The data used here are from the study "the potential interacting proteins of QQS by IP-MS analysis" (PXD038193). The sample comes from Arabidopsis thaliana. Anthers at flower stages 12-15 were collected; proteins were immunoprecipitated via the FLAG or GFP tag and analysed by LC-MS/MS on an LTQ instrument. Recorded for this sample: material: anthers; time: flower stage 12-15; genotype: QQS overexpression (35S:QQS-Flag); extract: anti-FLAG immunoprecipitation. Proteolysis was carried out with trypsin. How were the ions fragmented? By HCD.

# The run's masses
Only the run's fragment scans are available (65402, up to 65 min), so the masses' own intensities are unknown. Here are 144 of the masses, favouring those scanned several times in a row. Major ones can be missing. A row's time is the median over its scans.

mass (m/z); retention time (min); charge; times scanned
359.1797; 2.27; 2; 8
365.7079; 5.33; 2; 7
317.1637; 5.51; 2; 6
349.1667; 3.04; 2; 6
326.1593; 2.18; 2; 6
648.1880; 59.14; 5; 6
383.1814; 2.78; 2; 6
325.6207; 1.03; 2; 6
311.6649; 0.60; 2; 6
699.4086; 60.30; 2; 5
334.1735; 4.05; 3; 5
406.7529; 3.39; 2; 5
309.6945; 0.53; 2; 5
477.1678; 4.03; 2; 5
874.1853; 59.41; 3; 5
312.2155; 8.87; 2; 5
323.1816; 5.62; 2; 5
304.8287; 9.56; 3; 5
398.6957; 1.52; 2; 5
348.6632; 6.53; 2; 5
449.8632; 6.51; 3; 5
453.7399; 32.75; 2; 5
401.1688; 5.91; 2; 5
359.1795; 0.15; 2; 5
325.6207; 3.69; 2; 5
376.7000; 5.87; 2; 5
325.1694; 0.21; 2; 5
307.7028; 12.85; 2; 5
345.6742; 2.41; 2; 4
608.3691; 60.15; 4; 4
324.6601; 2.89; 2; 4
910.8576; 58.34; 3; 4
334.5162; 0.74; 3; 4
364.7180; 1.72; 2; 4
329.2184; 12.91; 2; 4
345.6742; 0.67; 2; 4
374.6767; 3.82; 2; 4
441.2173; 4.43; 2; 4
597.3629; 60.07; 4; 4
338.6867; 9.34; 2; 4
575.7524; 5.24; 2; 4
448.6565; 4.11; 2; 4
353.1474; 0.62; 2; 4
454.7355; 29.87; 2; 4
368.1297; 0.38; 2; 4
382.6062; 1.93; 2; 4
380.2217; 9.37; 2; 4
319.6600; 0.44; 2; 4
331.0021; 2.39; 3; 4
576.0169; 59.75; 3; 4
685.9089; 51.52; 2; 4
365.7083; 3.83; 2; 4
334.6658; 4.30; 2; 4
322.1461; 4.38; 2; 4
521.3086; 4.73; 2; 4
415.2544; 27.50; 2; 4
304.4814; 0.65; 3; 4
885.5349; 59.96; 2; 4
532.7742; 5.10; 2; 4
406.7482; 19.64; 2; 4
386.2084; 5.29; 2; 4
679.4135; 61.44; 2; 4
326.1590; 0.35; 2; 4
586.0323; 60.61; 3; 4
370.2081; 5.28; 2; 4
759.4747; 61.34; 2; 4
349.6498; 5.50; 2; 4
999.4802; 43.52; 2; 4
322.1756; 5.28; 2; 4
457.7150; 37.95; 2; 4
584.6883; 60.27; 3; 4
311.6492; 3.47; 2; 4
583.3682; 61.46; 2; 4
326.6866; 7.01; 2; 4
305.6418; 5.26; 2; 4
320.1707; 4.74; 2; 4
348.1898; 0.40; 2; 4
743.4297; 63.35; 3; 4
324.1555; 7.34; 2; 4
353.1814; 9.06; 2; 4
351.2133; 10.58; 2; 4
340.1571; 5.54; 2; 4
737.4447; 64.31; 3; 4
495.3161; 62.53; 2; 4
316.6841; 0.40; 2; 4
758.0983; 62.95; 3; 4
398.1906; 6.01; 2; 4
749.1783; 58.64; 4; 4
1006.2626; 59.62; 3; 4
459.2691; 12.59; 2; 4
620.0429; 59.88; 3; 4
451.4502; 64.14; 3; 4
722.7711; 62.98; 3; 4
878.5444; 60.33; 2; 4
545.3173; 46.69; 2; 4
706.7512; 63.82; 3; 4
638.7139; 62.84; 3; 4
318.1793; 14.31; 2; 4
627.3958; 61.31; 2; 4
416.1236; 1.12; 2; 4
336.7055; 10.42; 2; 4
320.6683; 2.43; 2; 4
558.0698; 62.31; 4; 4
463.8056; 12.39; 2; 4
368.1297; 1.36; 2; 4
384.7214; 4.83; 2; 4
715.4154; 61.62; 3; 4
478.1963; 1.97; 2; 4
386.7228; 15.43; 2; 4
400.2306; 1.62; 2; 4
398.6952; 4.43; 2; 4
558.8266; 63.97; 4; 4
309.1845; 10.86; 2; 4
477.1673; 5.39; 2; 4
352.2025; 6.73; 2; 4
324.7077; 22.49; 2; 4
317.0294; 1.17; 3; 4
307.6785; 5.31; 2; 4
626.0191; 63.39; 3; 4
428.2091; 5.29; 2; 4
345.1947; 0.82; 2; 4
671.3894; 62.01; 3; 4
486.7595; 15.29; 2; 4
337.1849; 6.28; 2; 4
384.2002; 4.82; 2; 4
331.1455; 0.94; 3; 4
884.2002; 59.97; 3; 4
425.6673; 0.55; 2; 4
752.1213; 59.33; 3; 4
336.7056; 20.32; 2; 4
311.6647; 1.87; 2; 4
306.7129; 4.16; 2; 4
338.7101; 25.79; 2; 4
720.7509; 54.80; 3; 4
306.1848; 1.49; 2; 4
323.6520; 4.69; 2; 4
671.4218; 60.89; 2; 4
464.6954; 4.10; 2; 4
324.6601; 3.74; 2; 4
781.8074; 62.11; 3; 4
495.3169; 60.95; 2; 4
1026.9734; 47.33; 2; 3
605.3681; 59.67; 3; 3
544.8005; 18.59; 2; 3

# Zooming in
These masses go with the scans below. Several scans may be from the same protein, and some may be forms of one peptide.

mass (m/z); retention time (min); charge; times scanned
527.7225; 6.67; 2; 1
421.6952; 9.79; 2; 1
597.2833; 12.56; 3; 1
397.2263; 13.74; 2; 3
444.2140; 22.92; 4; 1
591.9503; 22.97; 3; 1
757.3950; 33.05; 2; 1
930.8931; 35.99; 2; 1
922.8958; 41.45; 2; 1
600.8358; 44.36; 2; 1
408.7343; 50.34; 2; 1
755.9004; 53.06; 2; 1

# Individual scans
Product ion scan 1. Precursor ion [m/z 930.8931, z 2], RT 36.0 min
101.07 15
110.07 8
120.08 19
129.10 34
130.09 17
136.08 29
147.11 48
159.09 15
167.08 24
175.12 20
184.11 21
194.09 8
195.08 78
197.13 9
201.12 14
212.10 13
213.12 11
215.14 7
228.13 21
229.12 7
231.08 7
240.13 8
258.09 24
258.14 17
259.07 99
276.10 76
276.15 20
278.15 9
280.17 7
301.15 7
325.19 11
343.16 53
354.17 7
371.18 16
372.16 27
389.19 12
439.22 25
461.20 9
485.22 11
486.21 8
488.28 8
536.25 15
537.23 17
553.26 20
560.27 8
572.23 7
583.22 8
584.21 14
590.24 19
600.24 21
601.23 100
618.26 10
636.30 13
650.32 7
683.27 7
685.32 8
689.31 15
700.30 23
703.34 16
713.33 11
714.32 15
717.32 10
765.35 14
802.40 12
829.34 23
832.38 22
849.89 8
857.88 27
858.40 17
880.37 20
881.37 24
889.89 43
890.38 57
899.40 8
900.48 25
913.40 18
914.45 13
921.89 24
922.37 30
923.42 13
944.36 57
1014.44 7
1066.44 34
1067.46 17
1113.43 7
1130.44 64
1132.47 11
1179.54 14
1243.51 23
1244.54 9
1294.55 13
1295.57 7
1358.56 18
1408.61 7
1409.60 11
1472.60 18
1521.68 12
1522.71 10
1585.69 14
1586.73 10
Rank 1: QM[Oxidation]INDLWDEM[Oxidation]NYEK [almost certain]
From: Tricyclene synthase, chloroplastic (TPS10, Q9ZUH4)
Fragment assignments: 101.07 a1 | 129.10 y1-H2O | 130.09 y1-NH3 | 136.08 Y immonium | 147.11 y1 | 159.09 W immonium | 201.12 DL-CO internal | 212.10 b2-CH4SO | 228.13 IN internal | 229.12 DL internal | 258.09 b2-H2O | 258.14 y2-H2O | 259.07 b2-NH3 | 276.10 b2 | 276.15 y2 | 325.19 b3-CH4SO | 343.16 IND internal | 371.18 b3-H2O | 372.16 b3-NH3 | 389.19 b3 | 439.22 y3 | 485.22 b4-H2O | 486.21 b4-NH3 | 536.25 y4-NH3 | 553.26 y4 | 600.24 b5-H2O | 601.23 b5-NH3 | 618.26 b5 | 636.30 y5-CH4SO | 683.27 y5-NH3 | 700.30 y5 | 713.33 b6-H2O | 714.32 b6-NH3 | 829.34 y6 | 880.37 y7-CH4SO | 899.40 b7-H2O | 921.89 prec-H2O 2+ | 922.37 prec-NH3 2+ | 944.36 y7 | 1014.44 b8-H2O | 1066.44 y8-CH4SO | 1113.43 y8-NH3 | 1130.44 y8 | 1243.51 y9 | 1358.56 y10 | 1472.60 y11 | 1521.68 y12-CH4SO | 1585.69 y12

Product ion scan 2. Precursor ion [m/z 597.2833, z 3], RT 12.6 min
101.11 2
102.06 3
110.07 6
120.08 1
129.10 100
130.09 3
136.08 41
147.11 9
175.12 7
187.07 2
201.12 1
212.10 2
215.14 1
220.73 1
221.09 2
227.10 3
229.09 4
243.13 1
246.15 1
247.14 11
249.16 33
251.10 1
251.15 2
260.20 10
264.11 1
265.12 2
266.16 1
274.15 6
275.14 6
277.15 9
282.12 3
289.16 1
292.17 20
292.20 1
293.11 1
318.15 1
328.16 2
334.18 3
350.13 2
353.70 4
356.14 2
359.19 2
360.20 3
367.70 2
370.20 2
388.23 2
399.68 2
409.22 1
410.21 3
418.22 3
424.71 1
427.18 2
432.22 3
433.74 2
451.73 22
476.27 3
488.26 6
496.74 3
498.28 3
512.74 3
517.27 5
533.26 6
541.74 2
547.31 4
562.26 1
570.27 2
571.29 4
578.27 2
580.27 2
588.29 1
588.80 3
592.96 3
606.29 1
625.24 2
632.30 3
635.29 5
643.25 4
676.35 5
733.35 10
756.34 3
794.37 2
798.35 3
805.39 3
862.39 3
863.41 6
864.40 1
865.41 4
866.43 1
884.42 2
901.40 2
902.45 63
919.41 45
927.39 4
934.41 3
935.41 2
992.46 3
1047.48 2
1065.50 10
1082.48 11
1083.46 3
Rank 1: SGHKPNLEEYM[Oxidation]QNAR [almost certain]
From: Tricyclene synthase, chloroplastic (TPS10, Q9ZUH4)
Fragment assignments: 101.11 K immonium | 102.06 E immonium | 110.07 H immonium | 136.08 Y immonium | 175.12 y1 | 246.15 y2 | 264.11 b3-H2O | 282.12 b3 | 318.15 y5 2+ | 359.19 b7-NH3 2+ | 360.20 y3 | 367.70 b7 2+ | 399.68 y6 2+ | 410.21 b4 | 432.22 b8 2+ | 488.26 y4 | 496.74 b9 2+ | 571.29 y5-CH4SO | 578.27 b10 2+ | 635.29 y5 | 798.35 y6 | 927.39 y7 | 992.46 b9
Looks chimeric with: KYPEEASELK (2+), giving 147.11 y1 | 260.20 y2 | 292.17 b2 | 476.27 y4 | 676.35 y6 | 805.39 y7 | 902.45 y8 | 934.41 b8 | 1065.50 y9

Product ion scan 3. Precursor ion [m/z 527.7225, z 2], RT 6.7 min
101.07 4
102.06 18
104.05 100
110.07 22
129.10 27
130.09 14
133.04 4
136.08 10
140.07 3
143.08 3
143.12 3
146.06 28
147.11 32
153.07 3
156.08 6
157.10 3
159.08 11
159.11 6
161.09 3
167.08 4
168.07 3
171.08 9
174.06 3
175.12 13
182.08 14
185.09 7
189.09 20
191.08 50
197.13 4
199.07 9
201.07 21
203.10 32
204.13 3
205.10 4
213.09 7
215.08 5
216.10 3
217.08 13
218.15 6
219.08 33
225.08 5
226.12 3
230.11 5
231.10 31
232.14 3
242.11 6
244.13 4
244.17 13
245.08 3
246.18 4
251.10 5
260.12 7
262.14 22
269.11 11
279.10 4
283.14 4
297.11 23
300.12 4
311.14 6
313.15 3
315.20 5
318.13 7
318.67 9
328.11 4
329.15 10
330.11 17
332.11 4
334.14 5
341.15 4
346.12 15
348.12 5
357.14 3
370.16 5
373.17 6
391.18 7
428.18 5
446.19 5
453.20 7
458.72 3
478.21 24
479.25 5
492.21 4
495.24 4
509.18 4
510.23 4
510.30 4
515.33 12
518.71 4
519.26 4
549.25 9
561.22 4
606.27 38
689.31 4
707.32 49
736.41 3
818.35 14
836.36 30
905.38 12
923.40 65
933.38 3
Rank 1: MSETGASEDK [almost certain]
From: Tricyclene synthase, chloroplastic (TPS10, Q9ZUH4)
Fragment assignments: 102.06 E immonium | 104.05 M immonium | 129.10 y1-H2O | 130.09 y1-NH3 | 147.11 y1 | 159.08 TG internal | 189.09 SE-CO internal | 191.08 a2 | 199.07 SE-H2O internal | 201.07 b2-H2O | 203.10 ET-CO internal | 213.09 ET-H2O internal | 216.10 GAS internal | 217.08 SE internal | 219.08 b2 | 230.11 TGA internal | 231.10 ET internal | 244.13 y2-H2O | 245.08 ED internal | 262.14 y2 | 300.12 SET-H2O internal | 318.13 SET internal | 330.11 b3-H2O | 332.11 SED internal | 348.12 b3 | 373.17 y3-H2O | 391.18 y3 | 478.21 y4 | 518.71 prec-H2O 2+ | 549.25 y5 | 606.27 y6 | 689.31 y7-H2O | 707.32 y7 | 818.35 y8-H2O | 836.36 y8 | 905.38 y9-H2O | 923.40 y9

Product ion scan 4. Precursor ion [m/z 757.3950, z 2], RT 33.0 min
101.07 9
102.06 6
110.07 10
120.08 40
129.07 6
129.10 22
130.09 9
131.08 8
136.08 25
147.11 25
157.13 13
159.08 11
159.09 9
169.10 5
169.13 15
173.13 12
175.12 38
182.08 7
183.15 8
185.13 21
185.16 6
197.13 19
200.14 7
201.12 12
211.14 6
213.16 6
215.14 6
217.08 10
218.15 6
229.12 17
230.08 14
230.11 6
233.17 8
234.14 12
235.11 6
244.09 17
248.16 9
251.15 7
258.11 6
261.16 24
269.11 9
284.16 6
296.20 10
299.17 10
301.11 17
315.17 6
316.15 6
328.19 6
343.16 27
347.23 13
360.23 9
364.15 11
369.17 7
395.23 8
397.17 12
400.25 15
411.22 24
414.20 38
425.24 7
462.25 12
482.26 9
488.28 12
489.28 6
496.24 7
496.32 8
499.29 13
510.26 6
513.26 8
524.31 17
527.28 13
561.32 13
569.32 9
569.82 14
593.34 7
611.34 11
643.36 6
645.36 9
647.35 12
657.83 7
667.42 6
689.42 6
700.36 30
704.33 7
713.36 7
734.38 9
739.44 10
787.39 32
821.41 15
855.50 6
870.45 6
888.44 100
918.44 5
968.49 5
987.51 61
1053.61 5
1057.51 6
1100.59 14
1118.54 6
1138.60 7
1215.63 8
Rank 1: LANDLVTSPDELAR [almost certain]
From: Tricyclene synthase, chloroplastic (TPS10, Q9ZUH4)
Fragment assignments: 102.06 E immonium | 157.13 a2 | 175.12 y1 | 185.13 b2 | 299.17 b3 | 301.11 AND internal | 328.19 DLV internal | 343.16 NDL internal | 397.17 b4-NH3 | 414.20 b4 | 488.28 y4 | 499.29 a5 | 527.28 b5 | 700.36 y6 | 787.39 y7 | 888.44 y8 | 987.51 y9 | 1100.59 y10 | 1215.63 y11

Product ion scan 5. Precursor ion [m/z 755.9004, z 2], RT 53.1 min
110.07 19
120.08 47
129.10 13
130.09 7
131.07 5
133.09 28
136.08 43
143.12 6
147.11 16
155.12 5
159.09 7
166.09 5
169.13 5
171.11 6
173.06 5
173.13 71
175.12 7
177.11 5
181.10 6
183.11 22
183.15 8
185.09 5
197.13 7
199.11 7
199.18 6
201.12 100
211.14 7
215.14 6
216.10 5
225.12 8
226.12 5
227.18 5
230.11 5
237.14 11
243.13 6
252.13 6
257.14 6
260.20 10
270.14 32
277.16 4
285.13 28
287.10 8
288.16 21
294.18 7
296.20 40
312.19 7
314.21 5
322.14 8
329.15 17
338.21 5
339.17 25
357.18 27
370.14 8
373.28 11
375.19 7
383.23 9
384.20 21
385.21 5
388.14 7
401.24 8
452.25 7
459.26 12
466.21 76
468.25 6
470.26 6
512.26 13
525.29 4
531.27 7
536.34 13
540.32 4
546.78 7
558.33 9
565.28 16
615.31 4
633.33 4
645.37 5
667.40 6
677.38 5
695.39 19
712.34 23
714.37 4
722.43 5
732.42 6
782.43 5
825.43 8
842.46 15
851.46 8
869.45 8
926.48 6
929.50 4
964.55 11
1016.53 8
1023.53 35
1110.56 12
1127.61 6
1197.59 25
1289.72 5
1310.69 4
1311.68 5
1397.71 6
Rank 1: ISISSPTIFVHFY [almost certain]
From: Tricyclene synthase, chloroplastic (TPS10, Q9ZUH4)
Fragment assignments: 110.07 H immonium | 120.08 F immonium | 136.08 Y immonium | 171.11 PT-CO internal | 173.13 a2 | 181.10 PT-H2O internal | 183.11 b2-H2O | 185.09 SP internal | 197.13 TI-H2O internal | 199.11 PT internal | 201.12 b2 | 215.14 TI internal | 237.14 VH internal | 257.14 HF-CO internal | 270.14 SIS-H2O internal | 285.13 HF internal | 288.16 SIS internal | 294.18 PTI-H2O internal | 296.20 b3-H2O | 312.19 PTI internal | 314.21 b3 | 329.15 y2 | 375.19 SISS internal | 383.23 b4-H2O | 384.20 FVH internal | 385.21 ISSP internal | 401.24 b4 | 459.26 PTIF internal | 466.21 y3 | 470.26 b5-H2O | 512.26 y8 2+ | 531.27 FVHF internal | 546.78 y9-H2O 2+ | 558.33 PTIFV internal | 565.28 y4 | 695.39 PTIFVH internal | 712.34 y5 | 825.43 y6 | 926.48 y7 | 1023.53 y8 | 1110.56 y9 | 1197.59 y10 | 1310.69 y11 | 1397.71 y12

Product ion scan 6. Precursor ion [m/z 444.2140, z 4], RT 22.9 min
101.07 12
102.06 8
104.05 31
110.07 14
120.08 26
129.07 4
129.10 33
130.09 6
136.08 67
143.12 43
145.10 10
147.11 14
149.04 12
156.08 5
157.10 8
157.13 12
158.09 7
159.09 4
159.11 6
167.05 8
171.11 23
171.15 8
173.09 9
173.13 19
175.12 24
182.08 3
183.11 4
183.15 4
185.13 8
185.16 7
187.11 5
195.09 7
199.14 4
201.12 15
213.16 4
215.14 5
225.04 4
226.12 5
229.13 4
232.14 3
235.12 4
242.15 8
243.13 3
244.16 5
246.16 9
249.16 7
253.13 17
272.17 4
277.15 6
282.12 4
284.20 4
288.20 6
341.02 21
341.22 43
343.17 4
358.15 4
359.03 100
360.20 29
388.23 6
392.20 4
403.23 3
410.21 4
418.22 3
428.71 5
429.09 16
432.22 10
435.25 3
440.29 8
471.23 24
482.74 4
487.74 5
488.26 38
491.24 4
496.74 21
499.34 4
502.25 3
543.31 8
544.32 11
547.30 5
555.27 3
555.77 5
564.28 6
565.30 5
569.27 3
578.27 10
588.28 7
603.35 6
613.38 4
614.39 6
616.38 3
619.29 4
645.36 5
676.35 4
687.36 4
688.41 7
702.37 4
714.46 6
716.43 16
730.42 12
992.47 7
Against scan 2, the neutral mass is about 16.00 Da lighter. The peaks in common include scan 2's b8 2+, b9, b9 2+, b10 2+, y1, y2, y3 and y4. Shifted by that mass: scan 2's y5 to 619.29.
Rank 1: SGHKPNLEEYMQNAR [almost certain]
From: Tricyclene synthase, chloroplastic (TPS10, Q9ZUH4)
Fragment assignments: 101.07 Q immonium | 102.06 E immonium | 104.05 M immonium | 110.07 H immonium | 136.08 Y immonium | 158.09 y1-NH3 | 175.12 y1 | 229.13 y2-NH3 | 246.16 y2 | 282.12 b3 | 343.17 y3-NH3 | 360.20 y3 | 392.20 b4-H2O | 410.21 b4 | 432.22 b8 2+ | 471.23 y4-NH3 | 487.74 b9-H2O 2+ | 488.26 y4 | 496.74 b9 2+ | 569.27 b10-H2O 2+ | 578.27 b10 2+ | 619.29 y5 | 992.47 b9

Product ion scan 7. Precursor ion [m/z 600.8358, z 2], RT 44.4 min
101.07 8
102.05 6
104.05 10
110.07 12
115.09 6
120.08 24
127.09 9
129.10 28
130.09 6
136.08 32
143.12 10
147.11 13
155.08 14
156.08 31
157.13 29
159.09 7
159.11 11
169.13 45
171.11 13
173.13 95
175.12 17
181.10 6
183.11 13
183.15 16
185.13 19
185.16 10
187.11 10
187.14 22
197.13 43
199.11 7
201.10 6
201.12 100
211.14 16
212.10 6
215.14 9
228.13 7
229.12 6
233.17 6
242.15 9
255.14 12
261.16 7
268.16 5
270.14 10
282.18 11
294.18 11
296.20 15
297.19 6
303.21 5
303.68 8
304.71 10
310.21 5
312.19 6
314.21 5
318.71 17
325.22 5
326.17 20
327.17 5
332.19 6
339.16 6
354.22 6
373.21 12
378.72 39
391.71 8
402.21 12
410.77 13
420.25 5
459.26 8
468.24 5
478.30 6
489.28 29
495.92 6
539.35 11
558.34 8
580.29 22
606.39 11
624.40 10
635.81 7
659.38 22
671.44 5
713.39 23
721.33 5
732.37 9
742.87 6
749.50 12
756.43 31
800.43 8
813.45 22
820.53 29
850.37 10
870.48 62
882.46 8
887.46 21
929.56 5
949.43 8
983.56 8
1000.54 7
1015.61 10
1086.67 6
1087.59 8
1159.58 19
Compared with scan 5, the neutral mass is about 310.13 Da lighter. Shared peaks include scan 5's b2 and b3. Shifted by that mass: scan 5's y3 to 156.08 (y1 here), y4 to 255.14 (y2 here), y5 to 402.21 (y3 here), y8 to 713.39 (y6 here), y9 to 800.43 (y7 here).
Rank 1: ISISSPTIFVH [almost certain]
From: Tricyclene synthase, chloroplastic (TPS10, Q9ZUH4)
Fragment assignments: 110.07 H immonium | 120.08 F immonium | 156.08 y1 | 173.13 a2 | 183.11 b2-H2O | 201.12 b2 | 255.14 y2 | 294.18 PTI-H2O internal | 296.20 b3-H2O | 312.19 PTI internal | 314.21 b3 | 391.71 y7-H2O 2+ | 402.21 y3 | 459.26 PTIF internal | 713.39 y6 | 800.43 y7 | 887.46 y8 | 1000.54 y9

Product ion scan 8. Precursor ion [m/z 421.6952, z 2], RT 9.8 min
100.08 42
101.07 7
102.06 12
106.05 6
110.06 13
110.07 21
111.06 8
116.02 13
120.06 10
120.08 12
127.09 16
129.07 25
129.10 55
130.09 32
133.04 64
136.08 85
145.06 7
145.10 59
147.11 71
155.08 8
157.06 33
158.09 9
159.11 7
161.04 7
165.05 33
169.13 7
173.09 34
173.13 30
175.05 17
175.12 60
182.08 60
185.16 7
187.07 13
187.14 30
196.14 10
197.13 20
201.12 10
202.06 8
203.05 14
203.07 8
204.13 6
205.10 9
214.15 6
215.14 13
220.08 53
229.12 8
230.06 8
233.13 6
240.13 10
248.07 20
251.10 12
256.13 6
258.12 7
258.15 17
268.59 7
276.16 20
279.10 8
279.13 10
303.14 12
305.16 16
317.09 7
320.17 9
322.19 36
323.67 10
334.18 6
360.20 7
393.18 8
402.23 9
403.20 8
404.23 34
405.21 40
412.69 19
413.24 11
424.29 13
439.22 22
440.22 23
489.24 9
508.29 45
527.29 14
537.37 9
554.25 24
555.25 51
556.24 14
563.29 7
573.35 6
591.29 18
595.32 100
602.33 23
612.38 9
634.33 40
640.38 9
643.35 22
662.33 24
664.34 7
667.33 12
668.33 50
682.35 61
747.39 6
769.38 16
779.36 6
Rank 1: C[Carbamidomethyl]SSSVFR [almost certain]
From: Tricyclene synthase, chloroplastic (TPS10, Q9ZUH4)
Fragment assignments: 120.08 F immonium | 133.04 a1 | 158.09 y1-NH3 | 175.12 y1 | 220.08 a2 | 230.06 b2-H2O | 248.07 b2 | 305.16 y2-NH3 | 317.09 b3-H2O | 322.19 y2 | 334.18 SVF internal | 404.23 y3-NH3 | 412.69 prec-H2O 2+ | 508.29 y4 | 595.32 y5 | 664.34 y6-H2O | 682.35 y6

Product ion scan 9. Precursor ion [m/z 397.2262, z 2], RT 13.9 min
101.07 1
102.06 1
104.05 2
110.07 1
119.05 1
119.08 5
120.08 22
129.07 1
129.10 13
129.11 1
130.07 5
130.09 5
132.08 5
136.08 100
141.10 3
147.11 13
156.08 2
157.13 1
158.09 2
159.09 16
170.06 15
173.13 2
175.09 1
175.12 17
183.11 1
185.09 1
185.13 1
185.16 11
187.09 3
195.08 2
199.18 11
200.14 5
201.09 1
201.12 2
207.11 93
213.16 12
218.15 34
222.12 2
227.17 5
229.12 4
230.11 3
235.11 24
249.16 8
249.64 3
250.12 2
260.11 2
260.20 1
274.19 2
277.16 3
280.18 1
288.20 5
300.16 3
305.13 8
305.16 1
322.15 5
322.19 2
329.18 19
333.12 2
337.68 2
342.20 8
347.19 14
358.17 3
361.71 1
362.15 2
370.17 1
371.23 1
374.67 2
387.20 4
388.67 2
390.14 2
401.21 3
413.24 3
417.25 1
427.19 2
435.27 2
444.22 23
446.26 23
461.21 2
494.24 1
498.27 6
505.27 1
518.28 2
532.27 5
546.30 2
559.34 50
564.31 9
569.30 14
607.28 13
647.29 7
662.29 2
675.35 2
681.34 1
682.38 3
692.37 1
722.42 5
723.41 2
Rank 1: AYLVEAK [almost certain]
From: Tricyclene synthase, chloroplastic (TPS10, Q9ZUH4) (or a close relative)
Fragment assignments: 102.06 E immonium | 129.10 y1-H2O | 130.09 y1-NH3 | 136.08 Y immonium | 147.11 y1 | 185.16 LV-CO internal | 200.14 y2-H2O | 201.09 EA internal | 201.12 y2-NH3 | 207.11 a2 | 213.16 LV internal | 218.15 y2 | 229.12 VE internal | 235.11 b2 | 249.16 YL-CO internal | 277.16 YL internal | 280.18 y5 2+ | 300.16 VEA internal | 329.18 y3-H2O | 342.20 LVE internal | 347.19 y3 | 361.71 y6 2+ | 413.24 LVEA internal | 446.26 y4 | 559.34 y5

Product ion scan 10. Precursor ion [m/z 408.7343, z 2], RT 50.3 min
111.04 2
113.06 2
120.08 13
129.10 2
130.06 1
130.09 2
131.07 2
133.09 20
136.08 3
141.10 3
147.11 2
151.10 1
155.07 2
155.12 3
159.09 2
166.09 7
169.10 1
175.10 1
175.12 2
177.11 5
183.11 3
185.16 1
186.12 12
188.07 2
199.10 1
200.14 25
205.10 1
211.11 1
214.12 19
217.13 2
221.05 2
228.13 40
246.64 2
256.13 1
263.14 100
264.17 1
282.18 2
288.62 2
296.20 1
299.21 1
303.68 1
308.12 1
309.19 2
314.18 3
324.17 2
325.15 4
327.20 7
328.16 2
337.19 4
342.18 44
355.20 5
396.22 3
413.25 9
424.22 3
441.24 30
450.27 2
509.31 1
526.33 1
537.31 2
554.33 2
Rank 1: NINVIPF [highly likely]
From: Tricyclene synthase, chloroplastic (TPS10, Q9ZUH4)
Fragment assignments: 120.08 F immonium | 166.09 y1 | 186.12 NV-CO internal | 200.14 a2 | 211.11 b2-NH3 | 214.12 NV internal | 228.13 b2 | 263.14 y2 | 314.18 a3 | 324.17 b3-H2O | 325.15 b3-NH3 | 327.20 INV internal | 342.18 b3 | 413.25 a4 | 424.22 b4-NH3 | 441.24 b4 | 526.33 a5 | 537.31 b5-NH3 | 554.33 b5

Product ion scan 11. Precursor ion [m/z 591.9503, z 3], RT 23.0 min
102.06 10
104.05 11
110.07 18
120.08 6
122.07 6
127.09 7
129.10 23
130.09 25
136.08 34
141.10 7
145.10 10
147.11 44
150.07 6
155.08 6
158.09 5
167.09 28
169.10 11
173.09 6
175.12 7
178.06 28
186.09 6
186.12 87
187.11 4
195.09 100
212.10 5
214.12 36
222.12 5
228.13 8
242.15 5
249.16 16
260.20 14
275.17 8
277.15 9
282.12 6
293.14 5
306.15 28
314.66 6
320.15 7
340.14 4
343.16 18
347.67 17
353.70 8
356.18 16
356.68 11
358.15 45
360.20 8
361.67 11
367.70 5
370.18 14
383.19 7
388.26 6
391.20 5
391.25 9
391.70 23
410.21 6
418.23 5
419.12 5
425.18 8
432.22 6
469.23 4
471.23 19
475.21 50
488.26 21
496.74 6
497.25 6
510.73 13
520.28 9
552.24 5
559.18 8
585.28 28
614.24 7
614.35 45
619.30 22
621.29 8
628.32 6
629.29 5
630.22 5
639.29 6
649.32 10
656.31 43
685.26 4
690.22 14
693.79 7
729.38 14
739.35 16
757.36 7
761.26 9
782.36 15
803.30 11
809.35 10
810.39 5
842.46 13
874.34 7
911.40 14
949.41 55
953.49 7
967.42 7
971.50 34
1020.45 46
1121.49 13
Same neutral mass as scan 6, at another charge and at about the same time. The peaks in common include that scan's b3, b4, b8 2+, b9 2+, y1, y3, y4 and y5.
Rank 1: SGHKPNLEEYMQNAR [highly likely]
From: Tricyclene synthase, chloroplastic (TPS10, Q9ZUH4)
Fragment assignments: 102.06 E immonium | 104.05 M immonium | 110.07 H immonium | 136.08 Y immonium | 158.09 y1-NH3 | 175.12 y1 | 282.12 b3 | 360.20 y3 | 367.70 b7 2+ | 410.21 b4 | 432.22 b8 2+ | 471.23 y4-NH3 | 488.26 y4 | 496.74 b9 2+ | 497.25 b9 2+ 13C | 619.30 y5 | 782.36 y6 | 911.40 y7

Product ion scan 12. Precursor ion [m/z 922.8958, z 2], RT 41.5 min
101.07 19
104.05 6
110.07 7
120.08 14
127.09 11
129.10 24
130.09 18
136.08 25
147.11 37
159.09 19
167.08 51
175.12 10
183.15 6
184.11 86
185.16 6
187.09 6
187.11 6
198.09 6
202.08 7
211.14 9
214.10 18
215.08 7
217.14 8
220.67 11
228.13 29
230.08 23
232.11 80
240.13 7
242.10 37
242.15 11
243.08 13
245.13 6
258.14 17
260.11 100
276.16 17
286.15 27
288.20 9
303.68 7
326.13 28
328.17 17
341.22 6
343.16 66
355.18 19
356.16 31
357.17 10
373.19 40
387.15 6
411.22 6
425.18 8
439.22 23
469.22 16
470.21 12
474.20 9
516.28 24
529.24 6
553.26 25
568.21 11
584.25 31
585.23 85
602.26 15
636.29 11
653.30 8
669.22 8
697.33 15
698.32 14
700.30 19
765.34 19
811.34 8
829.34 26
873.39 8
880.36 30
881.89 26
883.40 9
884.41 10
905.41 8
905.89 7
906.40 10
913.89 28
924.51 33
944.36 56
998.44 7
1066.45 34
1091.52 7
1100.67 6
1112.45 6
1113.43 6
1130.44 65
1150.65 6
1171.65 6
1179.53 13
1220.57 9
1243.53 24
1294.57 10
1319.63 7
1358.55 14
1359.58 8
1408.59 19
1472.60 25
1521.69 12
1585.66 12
Relative to scan 1, the neutral mass is about 15.99 Da lighter. Recurring here: scan 1's y4, y5, y6, y7, y8, y9, y10 and y11. Moved by the same mass: scan 1's b2 to 260.11, b3 to 373.19, b5 to 602.26.
Rank 1: QMINDLWDEM[Oxidation]NYEK [almost certain]
From: Tricyclene synthase, chloroplastic (TPS10, Q9ZUH4)
Fragment assignments: 101.07 a1 | 104.05 M immonium | 129.10 y1-H2O | 130.09 y1-NH3 | 136.08 Y immonium | 147.11 y1 | 159.09 W immonium | 202.08 ND-CO internal | 217.14 MI-CO internal | 228.13 IN internal | 230.08 ND internal | 232.11 a2 | 242.10 b2-H2O | 243.08 b2-NH3 | 245.13 MI internal | 258.14 y2-H2O | 260.11 b2 | 276.16 y2 | 343.16 IND internal | 355.18 b3-H2O | 356.16 b3-NH3 | 373.19 b3 | 439.22 y3 | 469.22 b4-H2O | 470.21 b4-NH3 | 474.20 MIND internal | 529.24 NDLW internal | 553.26 y4 | 584.25 b5-H2O | 585.23 b5-NH3 | 602.26 b5 | 697.33 b6-H2O | 698.32 b6-NH3 | 700.30 y5 | 765.34 y6-CH4SO | 829.34 y6 | 880.36 y7-CH4SO | 883.40 b7-H2O | 884.41 b7-NH3 | 913.89 prec-H2O 2+ | 944.36 y7 | 998.44 b8-H2O | 1066.45 y8-CH4SO | 1130.44 y8 | 1179.53 y9-CH4SO | 1243.53 y9 | 1358.55 y10 | 1472.60 y11 | 1521.69 y12-CH4SO

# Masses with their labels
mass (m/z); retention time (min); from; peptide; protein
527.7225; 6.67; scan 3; MSETGASEDK; TPS10
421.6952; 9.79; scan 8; C[Carbamidomethyl]SSSVFR; TPS10
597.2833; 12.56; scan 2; SGHKPNLEEYM[Oxidation]QNAR; TPS10
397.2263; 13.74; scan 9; AYLVEAK; TPS10 (or a close relative)
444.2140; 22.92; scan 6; SGHKPNLEEYMQNAR; TPS10
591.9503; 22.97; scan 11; SGHKPNLEEYMQNAR; TPS10
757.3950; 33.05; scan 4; LANDLVTSPDELAR; TPS10
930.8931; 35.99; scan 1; QM[Oxidation]INDLWDEM[Oxidation]NYEK; TPS10
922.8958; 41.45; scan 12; QMINDLWDEM[Oxidation]NYEK; TPS10
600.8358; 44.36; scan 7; ISISSPTIFVH; TPS10
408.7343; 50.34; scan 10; NINVIPF; TPS10
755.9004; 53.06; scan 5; ISISSPTIFVHFY; TPS10

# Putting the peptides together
- Scans 1, 2, 3, 4, 5, 6, 7, 8, 9, 10, 11 and 12: 9 peptides of Tricyclene synthase, chloroplastic (TPS10, Q9ZUH4). These scans cover residues 396-402, 413-419, 423-450, 475-495, 506-515 and 522-535 of its 591 residues. 1 of the peptides could also come from a close relative.